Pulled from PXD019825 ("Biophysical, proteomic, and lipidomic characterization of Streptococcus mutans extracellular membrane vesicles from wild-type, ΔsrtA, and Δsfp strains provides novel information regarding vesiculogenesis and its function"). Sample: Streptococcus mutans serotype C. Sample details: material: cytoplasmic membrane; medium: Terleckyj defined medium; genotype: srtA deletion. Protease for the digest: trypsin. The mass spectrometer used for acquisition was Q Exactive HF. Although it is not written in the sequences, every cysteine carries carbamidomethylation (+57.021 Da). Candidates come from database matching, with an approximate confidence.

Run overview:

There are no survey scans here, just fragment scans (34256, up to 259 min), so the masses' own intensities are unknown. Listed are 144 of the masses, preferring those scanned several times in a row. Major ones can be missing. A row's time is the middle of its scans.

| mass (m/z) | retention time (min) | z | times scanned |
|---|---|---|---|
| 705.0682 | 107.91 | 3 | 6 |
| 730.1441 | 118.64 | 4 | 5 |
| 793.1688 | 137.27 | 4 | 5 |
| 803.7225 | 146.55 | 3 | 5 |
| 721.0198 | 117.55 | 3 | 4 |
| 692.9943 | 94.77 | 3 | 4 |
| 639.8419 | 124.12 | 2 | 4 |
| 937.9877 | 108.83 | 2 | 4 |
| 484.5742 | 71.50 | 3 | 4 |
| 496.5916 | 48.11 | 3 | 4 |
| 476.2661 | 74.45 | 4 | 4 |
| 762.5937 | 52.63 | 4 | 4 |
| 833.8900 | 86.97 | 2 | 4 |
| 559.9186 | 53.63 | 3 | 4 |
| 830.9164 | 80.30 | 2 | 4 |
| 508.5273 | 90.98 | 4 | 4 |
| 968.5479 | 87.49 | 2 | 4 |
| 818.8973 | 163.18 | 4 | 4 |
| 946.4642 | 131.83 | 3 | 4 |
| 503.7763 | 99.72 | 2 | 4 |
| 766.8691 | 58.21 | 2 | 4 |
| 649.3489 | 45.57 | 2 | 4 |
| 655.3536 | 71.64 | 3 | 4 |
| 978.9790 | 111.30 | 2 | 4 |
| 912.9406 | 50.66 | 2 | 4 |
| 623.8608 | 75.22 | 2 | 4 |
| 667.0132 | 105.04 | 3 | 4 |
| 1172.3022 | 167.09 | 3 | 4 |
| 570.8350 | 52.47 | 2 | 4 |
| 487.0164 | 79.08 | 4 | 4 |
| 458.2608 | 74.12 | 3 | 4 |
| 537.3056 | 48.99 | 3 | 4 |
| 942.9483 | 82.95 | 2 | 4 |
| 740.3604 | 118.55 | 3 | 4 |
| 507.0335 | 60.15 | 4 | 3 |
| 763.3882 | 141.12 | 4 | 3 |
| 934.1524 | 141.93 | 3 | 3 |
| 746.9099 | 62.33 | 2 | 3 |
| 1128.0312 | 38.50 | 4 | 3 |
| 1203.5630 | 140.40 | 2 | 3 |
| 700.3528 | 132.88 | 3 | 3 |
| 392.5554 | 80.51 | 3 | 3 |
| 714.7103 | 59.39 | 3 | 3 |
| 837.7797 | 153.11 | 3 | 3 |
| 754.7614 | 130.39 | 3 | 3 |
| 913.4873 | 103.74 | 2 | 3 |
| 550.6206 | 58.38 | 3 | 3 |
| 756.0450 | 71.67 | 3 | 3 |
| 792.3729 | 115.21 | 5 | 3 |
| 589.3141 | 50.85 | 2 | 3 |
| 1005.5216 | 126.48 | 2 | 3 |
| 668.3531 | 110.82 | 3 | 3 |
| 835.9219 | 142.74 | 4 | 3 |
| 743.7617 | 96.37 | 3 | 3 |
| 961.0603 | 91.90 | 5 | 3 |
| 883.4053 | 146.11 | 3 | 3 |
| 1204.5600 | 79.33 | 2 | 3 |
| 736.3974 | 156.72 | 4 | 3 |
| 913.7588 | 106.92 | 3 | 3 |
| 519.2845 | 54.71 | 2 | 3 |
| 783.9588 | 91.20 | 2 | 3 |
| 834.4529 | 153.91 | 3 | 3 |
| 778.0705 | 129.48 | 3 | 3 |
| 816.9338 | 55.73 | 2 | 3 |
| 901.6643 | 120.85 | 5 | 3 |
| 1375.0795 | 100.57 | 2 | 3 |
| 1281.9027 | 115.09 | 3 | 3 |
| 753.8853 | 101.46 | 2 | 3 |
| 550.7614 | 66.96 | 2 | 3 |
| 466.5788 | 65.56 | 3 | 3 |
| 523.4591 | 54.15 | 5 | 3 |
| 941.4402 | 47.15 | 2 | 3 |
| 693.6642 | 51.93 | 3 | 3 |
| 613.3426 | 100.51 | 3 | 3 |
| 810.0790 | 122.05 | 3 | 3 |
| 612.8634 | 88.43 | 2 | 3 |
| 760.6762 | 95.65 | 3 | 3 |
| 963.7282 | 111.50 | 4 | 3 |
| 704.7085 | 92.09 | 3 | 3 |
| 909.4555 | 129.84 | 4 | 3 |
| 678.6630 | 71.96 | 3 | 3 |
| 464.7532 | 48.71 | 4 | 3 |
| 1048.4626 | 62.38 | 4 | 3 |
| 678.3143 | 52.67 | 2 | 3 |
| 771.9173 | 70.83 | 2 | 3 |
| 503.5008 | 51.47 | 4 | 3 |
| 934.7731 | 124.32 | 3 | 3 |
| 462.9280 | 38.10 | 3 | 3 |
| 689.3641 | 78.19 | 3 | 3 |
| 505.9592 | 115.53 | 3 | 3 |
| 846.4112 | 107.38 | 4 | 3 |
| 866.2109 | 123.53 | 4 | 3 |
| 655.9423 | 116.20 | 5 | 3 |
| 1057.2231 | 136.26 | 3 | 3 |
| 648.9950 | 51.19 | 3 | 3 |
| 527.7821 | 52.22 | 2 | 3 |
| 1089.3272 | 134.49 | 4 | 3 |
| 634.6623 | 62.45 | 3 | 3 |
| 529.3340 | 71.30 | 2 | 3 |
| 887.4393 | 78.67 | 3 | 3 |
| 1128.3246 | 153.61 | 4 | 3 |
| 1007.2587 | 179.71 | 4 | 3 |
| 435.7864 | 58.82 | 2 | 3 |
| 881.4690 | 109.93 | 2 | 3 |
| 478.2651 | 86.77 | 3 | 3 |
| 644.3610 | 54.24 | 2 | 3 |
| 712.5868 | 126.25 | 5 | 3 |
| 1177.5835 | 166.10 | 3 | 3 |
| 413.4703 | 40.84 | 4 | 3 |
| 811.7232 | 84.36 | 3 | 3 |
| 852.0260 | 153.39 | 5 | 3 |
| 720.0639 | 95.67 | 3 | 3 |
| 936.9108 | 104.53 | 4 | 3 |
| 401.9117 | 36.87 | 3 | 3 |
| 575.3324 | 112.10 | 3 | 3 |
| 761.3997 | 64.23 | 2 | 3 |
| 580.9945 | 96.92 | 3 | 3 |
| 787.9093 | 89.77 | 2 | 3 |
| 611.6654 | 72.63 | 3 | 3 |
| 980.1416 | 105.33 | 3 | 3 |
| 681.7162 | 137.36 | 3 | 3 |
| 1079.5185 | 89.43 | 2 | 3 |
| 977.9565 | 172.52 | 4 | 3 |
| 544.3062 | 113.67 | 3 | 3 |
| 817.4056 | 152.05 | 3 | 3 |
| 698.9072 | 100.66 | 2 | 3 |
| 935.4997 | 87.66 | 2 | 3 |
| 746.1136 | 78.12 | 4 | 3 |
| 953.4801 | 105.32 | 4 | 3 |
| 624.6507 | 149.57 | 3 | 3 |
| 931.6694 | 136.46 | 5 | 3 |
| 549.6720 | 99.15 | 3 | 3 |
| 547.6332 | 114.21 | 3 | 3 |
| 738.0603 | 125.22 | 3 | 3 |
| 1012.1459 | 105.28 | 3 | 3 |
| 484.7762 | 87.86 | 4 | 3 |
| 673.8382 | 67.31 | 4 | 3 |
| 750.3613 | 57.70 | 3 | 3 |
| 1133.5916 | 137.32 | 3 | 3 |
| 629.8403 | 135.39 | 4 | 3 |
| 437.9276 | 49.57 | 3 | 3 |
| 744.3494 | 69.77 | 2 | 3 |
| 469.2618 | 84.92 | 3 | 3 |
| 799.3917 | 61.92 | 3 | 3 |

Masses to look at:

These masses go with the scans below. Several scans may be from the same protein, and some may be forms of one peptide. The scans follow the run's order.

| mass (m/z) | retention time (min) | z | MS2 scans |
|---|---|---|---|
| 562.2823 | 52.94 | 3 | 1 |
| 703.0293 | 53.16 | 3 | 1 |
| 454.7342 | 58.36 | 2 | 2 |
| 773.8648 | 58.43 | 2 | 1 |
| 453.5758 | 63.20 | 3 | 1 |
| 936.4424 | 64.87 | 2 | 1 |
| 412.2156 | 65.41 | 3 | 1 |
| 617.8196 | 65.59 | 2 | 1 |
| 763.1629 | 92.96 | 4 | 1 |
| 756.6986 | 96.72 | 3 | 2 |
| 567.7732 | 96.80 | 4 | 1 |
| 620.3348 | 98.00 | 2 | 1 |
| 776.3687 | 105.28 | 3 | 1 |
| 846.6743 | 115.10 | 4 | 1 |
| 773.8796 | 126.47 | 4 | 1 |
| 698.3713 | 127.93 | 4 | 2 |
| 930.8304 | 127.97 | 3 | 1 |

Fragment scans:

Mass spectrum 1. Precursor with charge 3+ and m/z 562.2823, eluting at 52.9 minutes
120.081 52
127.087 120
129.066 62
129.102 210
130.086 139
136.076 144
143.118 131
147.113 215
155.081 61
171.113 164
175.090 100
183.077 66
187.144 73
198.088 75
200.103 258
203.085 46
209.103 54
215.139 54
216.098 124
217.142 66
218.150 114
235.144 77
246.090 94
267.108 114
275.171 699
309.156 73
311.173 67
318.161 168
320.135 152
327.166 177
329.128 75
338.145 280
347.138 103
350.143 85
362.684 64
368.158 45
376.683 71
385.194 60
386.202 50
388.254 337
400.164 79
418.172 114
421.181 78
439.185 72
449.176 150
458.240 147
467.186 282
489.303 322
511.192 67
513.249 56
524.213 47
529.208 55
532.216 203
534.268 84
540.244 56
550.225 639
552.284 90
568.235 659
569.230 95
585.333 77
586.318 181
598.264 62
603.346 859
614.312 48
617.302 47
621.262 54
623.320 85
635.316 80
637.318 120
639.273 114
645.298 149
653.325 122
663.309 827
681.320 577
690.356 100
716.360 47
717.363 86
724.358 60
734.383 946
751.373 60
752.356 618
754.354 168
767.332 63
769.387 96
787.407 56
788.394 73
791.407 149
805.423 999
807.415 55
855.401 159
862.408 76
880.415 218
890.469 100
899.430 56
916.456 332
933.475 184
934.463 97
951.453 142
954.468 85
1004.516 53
Shortlist: {"EAHETIAQAMNTIGAK": "99%"}
Peak assignments:
y1 +K: 147.113
y2 +A: 218.150
y3 +G: 275.171
y4 +I: 388.254
y5 +T: 489.303
y6 +N: 603.346
y7 +M: 734.383
y8 +A: 805.423
y9 +Q: 933.475
y10 +A: 1004.516
b3 +EAH: 338.145
b4 +E: 467.186
b5 +T: 568.235
b6 +I: 681.320
b7 +A: 752.356
b7++: 376.683
b8 +Q: 880.415
b9 +A: 951.453
y1-H2O: 129.102
y1-NH3: 130.086
y6-H2O: 585.333
y6-NH3: 586.318
y7-NH3: 717.363
y8-H2O: 787.407
y8-NH3: 788.394
y9-NH3: 916.456
y9-H2O++: 458.240
y15-H2O++: 769.387
b2-H2O: 183.077
b3-H2O: 320.135
b4-H2O: 449.176
b5-H2O: 550.225
b6-H2O: 663.309
b8-H2O: 862.408
a5: 540.244
a6: 653.325
a7: 724.358
GA internal: 129.066
IG-CO internal: 143.118
IG internal: 171.113
AM-CO internal: 175.090
TI-CO internal: 187.144
NT-H2O internal: 198.088
AQ internal: 200.103
AM internal: 203.085
AH internal: 209.103
TI internal: 215.139
NT internal: 216.098
MN internal: 246.090
HE internal: 267.108
MNT-H2O internal: 329.128
MNT internal: 347.138
HET-H2O internal: 350.143
HET internal: 368.158
NTIG internal: 386.202
AMNT internal: 418.172

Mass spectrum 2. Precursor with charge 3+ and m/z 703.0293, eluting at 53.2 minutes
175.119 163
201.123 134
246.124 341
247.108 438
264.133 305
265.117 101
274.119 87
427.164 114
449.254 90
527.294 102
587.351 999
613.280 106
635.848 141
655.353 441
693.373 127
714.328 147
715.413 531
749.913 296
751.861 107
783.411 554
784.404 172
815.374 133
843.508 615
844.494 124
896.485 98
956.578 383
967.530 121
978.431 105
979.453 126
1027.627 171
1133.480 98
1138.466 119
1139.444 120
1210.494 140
Shortlist: {"QYSTELDNEALKQPTTLR": "99%"}
Peak assignments:
y1 +R: 175.119
y5: 587.351
y6 +Q: 715.413
y7 +K: 843.508
y8 +L: 956.578
y9 +A: 1027.627
y11++ +NE: 635.848
y12++ +D: 693.373
y13++ +L: 749.913
b2-H2O: 274.119
b10-H2O: 1133.480
b13-H2O++: 751.861
a2: 264.133

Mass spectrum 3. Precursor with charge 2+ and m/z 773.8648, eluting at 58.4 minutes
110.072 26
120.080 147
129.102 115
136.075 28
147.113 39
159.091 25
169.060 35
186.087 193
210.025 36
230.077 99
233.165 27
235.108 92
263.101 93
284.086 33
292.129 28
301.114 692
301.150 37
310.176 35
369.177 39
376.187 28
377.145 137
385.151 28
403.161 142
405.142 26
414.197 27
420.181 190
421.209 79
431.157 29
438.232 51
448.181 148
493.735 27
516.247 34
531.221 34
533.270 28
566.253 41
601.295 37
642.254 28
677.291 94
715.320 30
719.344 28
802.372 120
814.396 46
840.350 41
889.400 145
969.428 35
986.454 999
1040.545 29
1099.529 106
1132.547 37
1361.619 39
Shortlist: {"ANDFLPSGGSYQYK": "99%"}
Peak assignments:
y1 +K: 147.113
y2 +Y: 310.176
y3 +Q: 438.232
y4 +Y: 601.295
y8: 889.400
y9 +P: 986.454
y9++: 493.735
y10 +L: 1099.529
y12 +DF: 1361.619
b2 +AN: 186.087
b3 +D: 301.114
b4 +F: 448.181
b8: 802.372
y1-H2O: 129.102
y3-NH3: 421.209
y9-NH3: 969.428
b2-NH3: 169.060
b3-NH3: 284.086
b4-NH3: 431.157
ND internal: 230.077
DF-CO internal: 235.108
DF internal: 263.101
YQ internal: 292.129
DFL internal: 376.187
NDF internal: 377.145
imm F: 120.080
imm Y: 136.075

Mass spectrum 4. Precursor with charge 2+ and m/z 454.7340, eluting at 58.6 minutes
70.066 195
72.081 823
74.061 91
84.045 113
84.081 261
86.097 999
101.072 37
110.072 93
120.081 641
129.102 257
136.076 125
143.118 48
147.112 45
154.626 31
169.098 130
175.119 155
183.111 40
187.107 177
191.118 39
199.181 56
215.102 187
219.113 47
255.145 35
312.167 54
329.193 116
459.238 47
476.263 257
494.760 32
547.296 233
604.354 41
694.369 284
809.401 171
Shortlist: {"VDFAFGPR": "99%"}
Peak assignments:
y1 +R: 175.119
y3 +GP: 329.193
y4 +F: 476.263
y5 +A: 547.296
y6 +F: 694.369
y7 +D: 809.401
b2 +VD: 215.102
y2-NH3: 255.145
y3-NH3: 312.167
y4-NH3: 459.238
a2: 187.107
FA-CO internal: 191.118
FA internal: 219.113
imm P: 70.066
imm V: 72.081
imm F: 120.081

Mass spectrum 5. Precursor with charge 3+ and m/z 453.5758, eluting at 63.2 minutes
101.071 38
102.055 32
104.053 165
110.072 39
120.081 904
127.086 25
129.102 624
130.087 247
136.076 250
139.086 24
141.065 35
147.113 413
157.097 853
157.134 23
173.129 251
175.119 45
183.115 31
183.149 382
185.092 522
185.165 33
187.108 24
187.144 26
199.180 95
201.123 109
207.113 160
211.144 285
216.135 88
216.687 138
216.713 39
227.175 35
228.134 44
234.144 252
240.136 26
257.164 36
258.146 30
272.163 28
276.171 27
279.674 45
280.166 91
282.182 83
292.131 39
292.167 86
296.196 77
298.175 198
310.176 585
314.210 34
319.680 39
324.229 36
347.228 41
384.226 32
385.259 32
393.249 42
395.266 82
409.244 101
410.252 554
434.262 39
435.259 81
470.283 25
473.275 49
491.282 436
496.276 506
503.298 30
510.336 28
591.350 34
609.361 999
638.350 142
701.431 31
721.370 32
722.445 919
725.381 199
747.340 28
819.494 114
Shortlist: {"FKVGAMSFGSLSK": "99%"}
Peak assignments:
y1 +K: 147.113
y2 +S: 234.144
y3 +L: 347.228
y4 +S: 434.262
y5 +G: 491.282
y6 +F: 638.350
y6++: 319.680
y7 +S: 725.381
b2 +FK: 276.171
b5 +VGA: 503.298
b7 +MS: 721.370
y1-H2O: 129.102
y1-NH3: 130.087
y2-H2O: 216.135
y5-H2O: 473.275
VGA internal: 228.134
GSL-H2O internal: 240.136
GSL internal: 258.146
SFG internal: 292.131
imm M: 104.053
imm F: 120.081

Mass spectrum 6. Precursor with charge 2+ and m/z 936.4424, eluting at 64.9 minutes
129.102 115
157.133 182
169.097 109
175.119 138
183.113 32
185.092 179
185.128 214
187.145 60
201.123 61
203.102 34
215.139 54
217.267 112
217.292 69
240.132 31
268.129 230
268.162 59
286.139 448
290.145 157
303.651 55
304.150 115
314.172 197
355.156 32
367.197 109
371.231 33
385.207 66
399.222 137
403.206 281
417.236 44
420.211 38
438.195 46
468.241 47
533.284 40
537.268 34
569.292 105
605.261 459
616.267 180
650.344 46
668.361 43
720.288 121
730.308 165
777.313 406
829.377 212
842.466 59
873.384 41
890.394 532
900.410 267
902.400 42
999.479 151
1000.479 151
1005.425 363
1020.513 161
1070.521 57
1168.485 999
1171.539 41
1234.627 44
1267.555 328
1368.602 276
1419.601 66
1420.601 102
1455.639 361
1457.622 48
Shortlist: {"TTTLSTVYDLGDSDNNR": "90%"}
Peak assignments:
y1 +R: 175.119
y3 +NN: 403.206
y5 +SD: 605.261
y6 +D: 720.288
y7 +G: 777.313
y8 +L: 890.394
y9 +D: 1005.425
y10 +Y: 1168.485
y11 +V: 1267.555
y12 +T: 1368.602
y13 +S: 1455.639
b2 +TT: 203.102
b3 +T: 304.150
b4 +L: 417.236
b2-H2O: 185.092
b3-H2O: 286.139
b4-H2O: 399.222
LS-H2O internal: 183.113
TL-CO internal: 187.145
LS internal: 201.123
TL internal: 215.139
Probably mixed in: ALEVATTRPETM[+15.9949]FGDTAVAVNPNDDR/3 at m/z 936.12, with b2 185.128, y2 290.145, b3 314.172, y5 616.267, y6 730.308, y7 829.377, b8 842.466, y8 900.410, y9 999.479, y10 1070.521

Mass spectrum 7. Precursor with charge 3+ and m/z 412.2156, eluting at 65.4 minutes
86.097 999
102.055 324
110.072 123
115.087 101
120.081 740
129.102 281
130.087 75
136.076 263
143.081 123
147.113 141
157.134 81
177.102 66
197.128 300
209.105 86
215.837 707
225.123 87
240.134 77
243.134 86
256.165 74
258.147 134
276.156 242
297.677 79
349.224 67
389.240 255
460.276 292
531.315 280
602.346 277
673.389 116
Shortlist: {"ELDGFAAAAIEK": "99%"}
Peak assignments:
y1 +K: 147.113
y2 +E: 276.156
y3 +I: 389.240
y4 +A: 460.276
y5 +A: 531.315
y6 +A: 602.346
y7 +A: 673.389
b2 +EL: 243.134
y1-H2O: 129.102
y1-NH3: 130.087
y2-H2O: 258.147
b2-H2O: 225.123
a1: 102.055
AA-CO internal: 115.087
AA internal: 143.081
AAI internal: 256.165
imm L/I: 86.097
imm F: 120.081

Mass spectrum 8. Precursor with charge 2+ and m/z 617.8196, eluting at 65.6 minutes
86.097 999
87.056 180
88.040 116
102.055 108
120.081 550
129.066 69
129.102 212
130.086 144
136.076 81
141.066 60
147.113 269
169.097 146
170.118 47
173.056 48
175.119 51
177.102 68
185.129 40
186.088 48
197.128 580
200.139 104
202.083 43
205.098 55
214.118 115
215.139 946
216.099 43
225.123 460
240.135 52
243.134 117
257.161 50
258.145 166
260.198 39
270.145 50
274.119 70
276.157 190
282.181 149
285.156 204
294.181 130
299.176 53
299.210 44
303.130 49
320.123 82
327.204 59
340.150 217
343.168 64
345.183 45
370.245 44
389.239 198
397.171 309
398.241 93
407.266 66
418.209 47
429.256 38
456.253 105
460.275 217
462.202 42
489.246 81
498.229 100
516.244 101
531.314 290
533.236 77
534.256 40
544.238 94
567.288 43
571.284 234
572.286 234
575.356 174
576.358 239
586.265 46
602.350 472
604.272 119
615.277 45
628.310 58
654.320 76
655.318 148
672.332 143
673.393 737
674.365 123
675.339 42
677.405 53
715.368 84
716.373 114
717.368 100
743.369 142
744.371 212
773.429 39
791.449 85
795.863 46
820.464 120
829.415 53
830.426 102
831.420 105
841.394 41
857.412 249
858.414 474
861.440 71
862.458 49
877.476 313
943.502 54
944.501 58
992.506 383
Same neutral mass as scan 7, in a different charge state and at about the same time. The peaks in common include scan 7's b2, y1, y2, y3, y4, y5, y6 and y7.
Shortlist: {"ELDGFAAAAIEK": "99%"}
Peak assignments:
y1 +K: 147.113
y2 +E: 276.157
y3 +I: 389.239
y4 +A: 460.275
y5 +A: 531.314
y6 +A: 602.350
y7 +A: 673.393
y8 +F: 820.464
y9 +G: 877.476
y10 +D: 992.506
b2 +EL: 243.134
y1-H2O: 129.102
y1-NH3: 130.086
y2-H2O: 258.145
b2-H2O: 225.123
b3-H2O: 340.150
b4-H2O: 397.171
b5-H2O: 544.238
b6-H2O: 615.277
a1: 102.055
a2: 215.139
DG internal: 173.056
GF-CO internal: 177.102
AI internal: 185.129
GF internal: 205.098
AAA internal: 214.118
AAAA internal: 285.156
DGF internal: 320.123
AAAI internal: 327.204
imm L/I: 86.097
imm D: 88.040
imm F: 120.081
Probably mixed in: RGELDTANISNTPALFK/3 at m/z 616.33, with y2 294.181, y3 407.266, b4 456.253, b5 571.284, y5 575.356, b6 672.332, b7 743.369, b8 857.412

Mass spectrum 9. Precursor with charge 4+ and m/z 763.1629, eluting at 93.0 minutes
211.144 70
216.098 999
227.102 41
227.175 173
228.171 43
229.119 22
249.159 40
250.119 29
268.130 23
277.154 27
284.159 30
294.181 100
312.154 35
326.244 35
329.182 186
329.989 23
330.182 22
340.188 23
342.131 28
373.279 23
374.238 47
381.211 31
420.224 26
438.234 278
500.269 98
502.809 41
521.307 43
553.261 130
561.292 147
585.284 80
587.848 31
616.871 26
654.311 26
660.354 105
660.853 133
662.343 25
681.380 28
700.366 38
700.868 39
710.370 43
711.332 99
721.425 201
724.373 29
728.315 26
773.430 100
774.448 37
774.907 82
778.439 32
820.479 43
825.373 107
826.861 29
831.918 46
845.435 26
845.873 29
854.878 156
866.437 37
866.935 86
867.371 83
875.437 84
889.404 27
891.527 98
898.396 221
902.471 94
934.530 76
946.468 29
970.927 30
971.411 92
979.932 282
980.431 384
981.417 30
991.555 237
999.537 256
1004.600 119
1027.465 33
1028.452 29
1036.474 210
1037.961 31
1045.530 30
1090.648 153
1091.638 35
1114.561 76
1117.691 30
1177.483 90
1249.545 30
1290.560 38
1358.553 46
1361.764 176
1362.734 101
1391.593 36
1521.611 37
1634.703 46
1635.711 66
Shortlist: {"LIVKPPHDAAYDVENSPIVGNVSLFGAVK": "90%"}
Peak assignments:
y4: 374.238
y5 +F: 521.307
y7 +SL: 721.425
y8 +V: 820.479
y9 +N: 934.530
y10 +G: 991.555
b2 +LI: 227.175
b3 +V: 326.244
b12++: 660.853
b14++ +VE: 774.907
b15++ +N: 831.918
b16++ +S: 875.437
y2-H2O: 228.171
b16-H2O++: 866.437
b16-NH3++: 866.935

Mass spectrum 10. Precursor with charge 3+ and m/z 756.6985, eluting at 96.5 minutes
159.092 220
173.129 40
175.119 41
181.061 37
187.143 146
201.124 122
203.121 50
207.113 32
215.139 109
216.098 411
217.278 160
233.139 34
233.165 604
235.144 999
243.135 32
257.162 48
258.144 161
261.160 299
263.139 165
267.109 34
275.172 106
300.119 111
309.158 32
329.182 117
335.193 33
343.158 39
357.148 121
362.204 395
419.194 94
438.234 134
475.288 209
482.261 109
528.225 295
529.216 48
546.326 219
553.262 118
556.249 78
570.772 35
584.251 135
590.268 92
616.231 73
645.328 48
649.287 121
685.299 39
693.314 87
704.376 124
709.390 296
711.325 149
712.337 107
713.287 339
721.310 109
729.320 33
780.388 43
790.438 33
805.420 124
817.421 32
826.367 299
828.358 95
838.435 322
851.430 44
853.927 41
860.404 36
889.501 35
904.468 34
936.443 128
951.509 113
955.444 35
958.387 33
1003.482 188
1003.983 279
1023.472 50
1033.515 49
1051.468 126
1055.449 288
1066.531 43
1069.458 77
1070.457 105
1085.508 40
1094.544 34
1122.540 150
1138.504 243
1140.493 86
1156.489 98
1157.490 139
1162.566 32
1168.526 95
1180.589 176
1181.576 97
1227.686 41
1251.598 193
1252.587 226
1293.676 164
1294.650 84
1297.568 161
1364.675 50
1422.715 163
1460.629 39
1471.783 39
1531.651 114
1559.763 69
Shortlist: {"VYPSDFHEINDIEYALSQK": "99%"}
Peak assignments:
y2 +QK: 275.172
y3 +S: 362.204
y4 +L: 475.288
y5 +A: 546.326
y6 +Y: 709.390
y7 +E: 838.435
y8 +I: 951.509
y9 +D: 1066.531
y10 +N: 1180.589
y11 +I: 1293.676
y12 +E: 1422.715
y13 +H: 1559.763
y13++: 780.388
y14++ +F: 853.927
y17++ +PSD: 1003.482
b2 +VY: 263.139
y2-H2O: 257.162
y2-NH3: 258.144
y10-H2O: 1162.566
a2: 235.144
PSD internal: 300.119
LSQ internal: 329.182
PSDFH internal: 584.251
PSDFHE internal: 713.287
y17++ isotope: 1003.983

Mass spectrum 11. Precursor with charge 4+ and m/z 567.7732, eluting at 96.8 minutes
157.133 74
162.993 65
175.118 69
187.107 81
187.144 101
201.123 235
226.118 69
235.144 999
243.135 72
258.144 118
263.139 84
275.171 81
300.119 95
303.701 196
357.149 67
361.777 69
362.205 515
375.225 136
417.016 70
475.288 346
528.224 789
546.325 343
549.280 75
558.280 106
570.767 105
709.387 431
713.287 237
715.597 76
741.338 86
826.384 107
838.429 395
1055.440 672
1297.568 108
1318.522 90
Same neutral mass as scan 10, at another charge and at about the same time. Shared peaks include that scan's b2, y2, y3, y4, y5, y6 and y7.
Shortlist: {"VYPSDFHEINDIEYALSQK": "90%"}
Peak assignments:
y2 +QK: 275.171
y3 +S: 362.205
y4 +L: 475.288
y5 +A: 546.325
y6 +Y: 709.387
y7 +E: 838.429
b2 +VY: 263.139
y2-NH3: 258.144
a2: 235.144
LS internal: 201.123
EI internal: 243.135
PSD internal: 300.119
PSDFHE internal: 713.287

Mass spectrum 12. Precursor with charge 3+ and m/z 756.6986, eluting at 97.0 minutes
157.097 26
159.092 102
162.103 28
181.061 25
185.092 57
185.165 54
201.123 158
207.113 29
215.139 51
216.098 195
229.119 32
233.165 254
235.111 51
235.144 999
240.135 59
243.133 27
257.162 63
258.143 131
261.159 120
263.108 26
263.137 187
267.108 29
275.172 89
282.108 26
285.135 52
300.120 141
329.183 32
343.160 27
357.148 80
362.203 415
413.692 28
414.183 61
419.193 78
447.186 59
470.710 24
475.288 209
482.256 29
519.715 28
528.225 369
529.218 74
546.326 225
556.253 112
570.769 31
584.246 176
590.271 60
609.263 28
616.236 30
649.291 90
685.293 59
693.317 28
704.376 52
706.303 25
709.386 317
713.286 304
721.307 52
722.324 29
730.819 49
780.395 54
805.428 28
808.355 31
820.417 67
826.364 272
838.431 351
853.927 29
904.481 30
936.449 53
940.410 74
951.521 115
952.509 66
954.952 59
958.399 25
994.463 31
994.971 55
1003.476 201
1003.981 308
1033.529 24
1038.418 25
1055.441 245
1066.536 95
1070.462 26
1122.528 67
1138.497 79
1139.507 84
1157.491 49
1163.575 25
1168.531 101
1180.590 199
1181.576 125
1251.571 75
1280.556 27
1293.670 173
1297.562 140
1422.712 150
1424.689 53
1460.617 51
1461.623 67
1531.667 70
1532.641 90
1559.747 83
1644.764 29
The same precursor as scan 10. Shared peaks include that scan's y9, y10, y11, y12, y13, y13++, y14++ and y17++.
Shortlist: {"VYPSDFHEINDIEYALSQK": "99%"}
Peak assignments:
y2 +QK: 275.172
y3 +S: 362.203
y4 +L: 475.288
y5 +A: 546.326
y6 +Y: 709.386
y7 +E: 838.431
y8 +I: 951.521
y9 +D: 1066.536
y10 +N: 1180.590
y11 +I: 1293.670
y12 +E: 1422.712
y13 +H: 1559.747
y13++: 780.395
y14++ +F: 853.927
y16++ +SD: 954.952
y17++ +P: 1003.476
b2 +VY: 263.137
y2-H2O: 257.162
y2-NH3: 258.143
y7-H2O: 820.417
y10-NH3: 1163.575
y17-H2O++: 994.463
y17-NH3++: 994.971
a2: 235.144
PS-CO internal: 157.097
PS internal: 185.092
LS internal: 201.123
EI-CO internal: 215.139
SQ internal: 216.098
DI internal: 229.119
EI internal: 243.133
HE internal: 267.108
PSD-H2O internal: 282.108
FH internal: 285.135
PSD internal: 300.120
LSQ internal: 329.183
IND internal: 343.160
PSDF internal: 447.186
PSDFH internal: 584.246
PSDFHE internal: 713.286
y17++ isotope: 1003.981

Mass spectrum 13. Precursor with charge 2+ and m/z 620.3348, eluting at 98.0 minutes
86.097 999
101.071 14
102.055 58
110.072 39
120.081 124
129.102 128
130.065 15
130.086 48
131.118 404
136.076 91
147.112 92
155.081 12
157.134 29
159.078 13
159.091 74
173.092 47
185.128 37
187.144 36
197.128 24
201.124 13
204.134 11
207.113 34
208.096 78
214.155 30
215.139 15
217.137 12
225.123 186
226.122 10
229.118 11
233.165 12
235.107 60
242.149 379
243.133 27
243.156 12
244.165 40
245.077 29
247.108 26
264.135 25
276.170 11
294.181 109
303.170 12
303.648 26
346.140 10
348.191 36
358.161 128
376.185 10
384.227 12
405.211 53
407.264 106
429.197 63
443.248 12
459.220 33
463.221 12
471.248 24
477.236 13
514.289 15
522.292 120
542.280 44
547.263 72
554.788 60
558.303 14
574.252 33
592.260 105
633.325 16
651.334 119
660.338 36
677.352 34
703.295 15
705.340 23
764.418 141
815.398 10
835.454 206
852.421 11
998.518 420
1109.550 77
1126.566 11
Shortlist: {"LQYALEDLFK": "99%"}
Peak assignments:
y1 +K: 147.112
y2 +F: 294.181
y3 +L: 407.264
y4 +D: 522.292
y5 +E: 651.334
y6 +L: 764.418
y7 +A: 835.454
y8 +Y: 998.518
y9 +Q: 1126.566
b2 +LQ: 242.149
b3 +Y: 405.211
y1-H2O: 129.102
y1-NH3: 130.086
y2-H2O: 276.170
y5-H2O: 633.325
y9-NH3: 1109.550
y9-H2O++: 554.788
b2-NH3: 225.123
b4-NH3: 459.220
b7-H2O: 815.398
a2: 214.155
AL-CO internal: 157.134
AL internal: 185.128
DL-CO internal: 201.124
YA-CO internal: 207.113
LE-CO internal: 215.139
DL internal: 229.118
YA internal: 235.107
LE internal: 243.133
ED internal: 245.077
YAL internal: 348.191
LED internal: 358.161
DLF internal: 376.185
ALED internal: 429.197
LEDL internal: 471.248
YALE internal: 477.236
imm L/I: 86.097
imm Q: 101.071
imm E: 102.055
imm F: 120.081
imm Y: 136.076

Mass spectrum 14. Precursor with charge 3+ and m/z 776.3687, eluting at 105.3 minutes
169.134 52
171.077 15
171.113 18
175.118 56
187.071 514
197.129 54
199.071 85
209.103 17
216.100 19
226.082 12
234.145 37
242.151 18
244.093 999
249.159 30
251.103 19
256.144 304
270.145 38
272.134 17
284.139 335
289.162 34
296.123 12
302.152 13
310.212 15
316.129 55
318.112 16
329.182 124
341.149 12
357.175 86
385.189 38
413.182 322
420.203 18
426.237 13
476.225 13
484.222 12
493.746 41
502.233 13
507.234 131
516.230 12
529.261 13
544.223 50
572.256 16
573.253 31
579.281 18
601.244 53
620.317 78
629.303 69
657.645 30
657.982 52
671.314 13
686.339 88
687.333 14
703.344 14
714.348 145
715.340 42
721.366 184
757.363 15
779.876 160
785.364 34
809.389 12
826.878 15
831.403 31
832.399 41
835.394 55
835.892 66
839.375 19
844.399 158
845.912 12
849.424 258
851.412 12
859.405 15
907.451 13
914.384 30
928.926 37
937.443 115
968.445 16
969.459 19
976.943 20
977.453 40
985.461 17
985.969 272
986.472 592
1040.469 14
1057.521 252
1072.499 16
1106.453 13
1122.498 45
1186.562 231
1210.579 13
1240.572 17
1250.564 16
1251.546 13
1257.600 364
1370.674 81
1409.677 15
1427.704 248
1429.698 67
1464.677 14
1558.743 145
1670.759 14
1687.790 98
Shortlist: {"DAGLPWEMGLAEAHQTLSMNR": "99%"}
Peak assignments:
y1 +R: 175.118
y2 +N: 289.162
y3 +M: 420.203
y4 +S: 507.234
y5 +L: 620.317
y6 +T: 721.366
y7 +Q: 849.424
y8++ +H: 493.746
y9 +A: 1057.521
y9++: 529.261
y10 +E: 1186.562
y11 +A: 1257.600
y11++: 629.303
y12 +L: 1370.674
y13 +G: 1427.704
y14 +M: 1558.743
y14++: 779.876
y15 +E: 1687.790
y15++: 844.399
y16++ +W: 937.443
y17++ +P: 985.969
y19+++ +GL: 714.348
b2 +DA: 187.071
b3 +G: 244.093
b4 +L: 357.175
y2-NH3: 272.134
y5-NH3++: 302.152
y7-NH3: 832.399
y8-NH3: 969.459
y11-NH3: 1240.572
y15-NH3: 1670.759
y15-H2O++: 835.394
y16-NH3++: 928.926
y17-NH3++: 977.453
b3-H2O: 226.082
a3: 216.100
a4: 329.182
GL internal: 171.113
AH internal: 209.103
AGL internal: 242.151
PW-CO internal: 256.144
PW internal: 284.139
WE internal: 316.129
EMG internal: 318.112
PWE internal: 413.182
PWEM internal: 544.223
PWEMG internal: 601.244
y15-H2O++ isotope: 835.892
y17++ isotope: 986.472

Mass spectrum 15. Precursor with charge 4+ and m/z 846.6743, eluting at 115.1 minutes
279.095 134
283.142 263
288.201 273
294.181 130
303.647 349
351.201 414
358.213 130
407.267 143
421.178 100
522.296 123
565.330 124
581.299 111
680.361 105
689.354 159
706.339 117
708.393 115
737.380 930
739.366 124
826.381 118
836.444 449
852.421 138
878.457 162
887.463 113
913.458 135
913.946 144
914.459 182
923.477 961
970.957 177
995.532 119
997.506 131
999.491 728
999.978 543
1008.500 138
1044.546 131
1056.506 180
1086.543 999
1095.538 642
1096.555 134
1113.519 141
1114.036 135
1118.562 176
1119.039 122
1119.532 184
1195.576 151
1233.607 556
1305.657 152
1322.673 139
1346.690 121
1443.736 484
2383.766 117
Relative to scan 13, this peptide measures about 2144.01 Da heavier. Recurring here: scan 13's y2, y3 and y4.
Shortlist: {"YKTTTLSTVYDLGDSDNNRLQYALEDLFK": "90%"}
Peak assignments:
y2 +FK: 294.181
y3 +L: 407.267
y4 +D: 522.296
y15++: 913.458
y16++ +D: 970.957
y17++ +G: 999.491
y19++ +DL: 1113.519
b6: 708.393
b9 +STV: 995.532
b13: 1443.736
b8-H2O: 878.457

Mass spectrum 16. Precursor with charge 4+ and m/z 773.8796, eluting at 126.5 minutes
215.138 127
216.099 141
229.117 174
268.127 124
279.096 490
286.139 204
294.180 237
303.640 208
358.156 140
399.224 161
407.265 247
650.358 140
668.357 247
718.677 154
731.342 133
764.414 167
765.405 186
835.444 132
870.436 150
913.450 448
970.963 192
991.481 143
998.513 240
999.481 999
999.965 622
Against scan 15, the neutral mass is about 291.18 Da lighter. Recurring here: that scan's y2, y3, y15++, y16++ and y17++.
Shortlist: {"TTTLSTVYDLGDSDNNRLQYALEDLFK": "90%"}
Peak assignments:
y2 +FK: 294.180
y3 +L: 407.265
y6 +LED: 764.414
y7 +A: 835.444
y8 +Y: 998.513
y15++: 913.450
y16++ +D: 970.963
y17++ +G: 999.481
b3-H2O: 286.139
b4-H2O: 399.224
TL internal: 215.138
DL internal: 229.117
YD internal: 279.096
LED internal: 358.156

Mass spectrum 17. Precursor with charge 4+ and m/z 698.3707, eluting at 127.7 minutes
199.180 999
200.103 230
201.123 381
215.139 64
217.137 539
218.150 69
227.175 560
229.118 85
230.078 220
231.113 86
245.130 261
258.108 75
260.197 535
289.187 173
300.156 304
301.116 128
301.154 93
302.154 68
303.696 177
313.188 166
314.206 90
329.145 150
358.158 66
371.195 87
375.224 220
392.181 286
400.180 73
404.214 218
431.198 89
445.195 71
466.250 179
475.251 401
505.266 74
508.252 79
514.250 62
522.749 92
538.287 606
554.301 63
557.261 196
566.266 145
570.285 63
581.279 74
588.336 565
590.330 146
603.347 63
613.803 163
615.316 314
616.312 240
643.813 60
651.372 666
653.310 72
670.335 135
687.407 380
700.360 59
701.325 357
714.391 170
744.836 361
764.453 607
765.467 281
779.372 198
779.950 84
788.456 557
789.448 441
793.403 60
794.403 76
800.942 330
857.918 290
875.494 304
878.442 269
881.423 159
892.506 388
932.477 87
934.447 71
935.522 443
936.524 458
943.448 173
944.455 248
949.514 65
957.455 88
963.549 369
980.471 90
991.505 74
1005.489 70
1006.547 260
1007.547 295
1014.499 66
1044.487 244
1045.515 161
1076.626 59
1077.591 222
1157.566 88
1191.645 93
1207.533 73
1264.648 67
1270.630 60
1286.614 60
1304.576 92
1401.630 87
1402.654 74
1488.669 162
Shortlist: {"LISPPPHHDIYSIEDLAQLIYDLK": "99%"}
Peak assignments:
y2 +LK: 260.197
y3 +D: 375.224
y4 +Y: 538.287
y5 +I: 651.372
y6 +L: 764.453
y7 +Q: 892.506
y8 +A: 963.549
y9 +L: 1076.626
y10 +D: 1191.645
b2 +LI: 227.175
b3 +S: 314.206
b10++: 554.301
b15++: 857.918
y7-NH3: 875.494
b12-H2O++: 670.335
b18-NH3++: 1005.489
a2: 199.180
DLA internal: 300.156
LAQ internal: 313.188
IED internal: 358.158
DIY internal: 392.181
SIED internal: 445.195
LIYD internal: 505.266
Probably mixed in: MLADLAVNDAAAFTVLADAAK/3 at m/z 697.70, with y2 218.150, b2 245.130, y3 289.187, y4 404.214, b4 431.198, y5 475.251, y6 588.336, b6 615.316, y7 687.407, y9 935.522, b9 943.448, y11 1077.591

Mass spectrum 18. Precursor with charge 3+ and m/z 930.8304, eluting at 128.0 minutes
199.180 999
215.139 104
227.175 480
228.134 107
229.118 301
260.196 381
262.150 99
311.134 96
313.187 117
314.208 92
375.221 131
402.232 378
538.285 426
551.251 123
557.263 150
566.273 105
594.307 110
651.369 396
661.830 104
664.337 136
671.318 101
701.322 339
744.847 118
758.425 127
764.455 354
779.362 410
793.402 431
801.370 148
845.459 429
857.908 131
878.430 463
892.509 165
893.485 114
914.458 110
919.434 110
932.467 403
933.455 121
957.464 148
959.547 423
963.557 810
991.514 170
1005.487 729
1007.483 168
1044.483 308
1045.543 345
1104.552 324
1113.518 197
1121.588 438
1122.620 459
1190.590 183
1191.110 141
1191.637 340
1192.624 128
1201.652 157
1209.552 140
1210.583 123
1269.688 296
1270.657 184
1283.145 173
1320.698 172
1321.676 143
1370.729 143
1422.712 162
The same neutral mass as scan 17, in a different charge state and at about the same time. The peaks in common include scan 17's b15++, y2, y3, y4, y5, y6, y7 and y8.
Shortlist: {"LISPPPHHDIYSIEDLAQLIYDLK": "99%"}
Peak assignments:
y2 +LK: 260.196
y3 +D: 375.221
y4 +Y: 538.285
y5 +I: 651.369
y6 +L: 764.455
y7 +Q: 892.509
y8 +A: 963.557
y11 +EDL: 1320.698
y20++: 1190.590
b2 +LI: 227.175
b3 +S: 314.208
b11: 1270.657
b15++: 857.908
b16++ +L: 914.458
b18-NH3++: 1005.487
a2: 199.180
LAQ internal: 313.187

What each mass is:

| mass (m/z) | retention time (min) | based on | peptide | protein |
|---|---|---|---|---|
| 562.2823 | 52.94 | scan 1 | EAHETIAQAMNTIGAK | gltB |
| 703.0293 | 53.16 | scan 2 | QYSTELDNEALKQPTTLR | gltB |
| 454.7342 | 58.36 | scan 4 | VDFAFGPR | gltB |
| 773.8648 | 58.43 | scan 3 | ANDFLPSGGSYQYK | gltB |
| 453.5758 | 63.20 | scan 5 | FKVGAMSFGSLSK | gltB |
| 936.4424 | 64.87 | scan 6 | TTTLSTVYDLGDSDNNR | gltB |
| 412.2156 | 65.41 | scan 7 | ELDGFAAAAIEK | gltB |
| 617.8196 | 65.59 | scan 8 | ELDGFAAAAIEK | gltB |
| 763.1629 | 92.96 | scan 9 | LIVKPPHDAAYDVENSPIVGNVSLFGAVK | gltB |
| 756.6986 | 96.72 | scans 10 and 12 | VYPSDFHEINDIEYALSQK | gltB |
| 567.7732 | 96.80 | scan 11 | VYPSDFHEINDIEYALSQK | gltB |
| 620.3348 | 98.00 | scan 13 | LQYALEDLFK | gltB |
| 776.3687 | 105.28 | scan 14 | DAGLPWEMGLAEAHQTLSMNR | gltB |
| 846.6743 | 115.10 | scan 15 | YKTTTLSTVYDLGDSDNNRLQYALEDLFK | gltB |
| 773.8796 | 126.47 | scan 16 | TTTLSTVYDLGDSDNNRLQYALEDLFK | gltB |
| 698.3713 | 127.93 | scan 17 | LISPPPHHDIYSIEDLAQLIYDLK | gltB |
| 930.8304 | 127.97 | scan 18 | LISPPPHHDIYSIEDLAQLIYDLK | gltB |

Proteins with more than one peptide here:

- Scans 1, 2, 3, 4, 5, 6, 7, 8, 9, 10, 11, 12, 13, 14, 15, 16, 17 and 18: 14 peptides of Glutamate synthase large subunit (gltB, A0AAX1K0V6). These scans cover residues 566-594, 757-778, 808-825, 852-880, 964-987, 1039-1059, 1208-1219, 1299-1327 and 1451-1469 of its 1505 residues.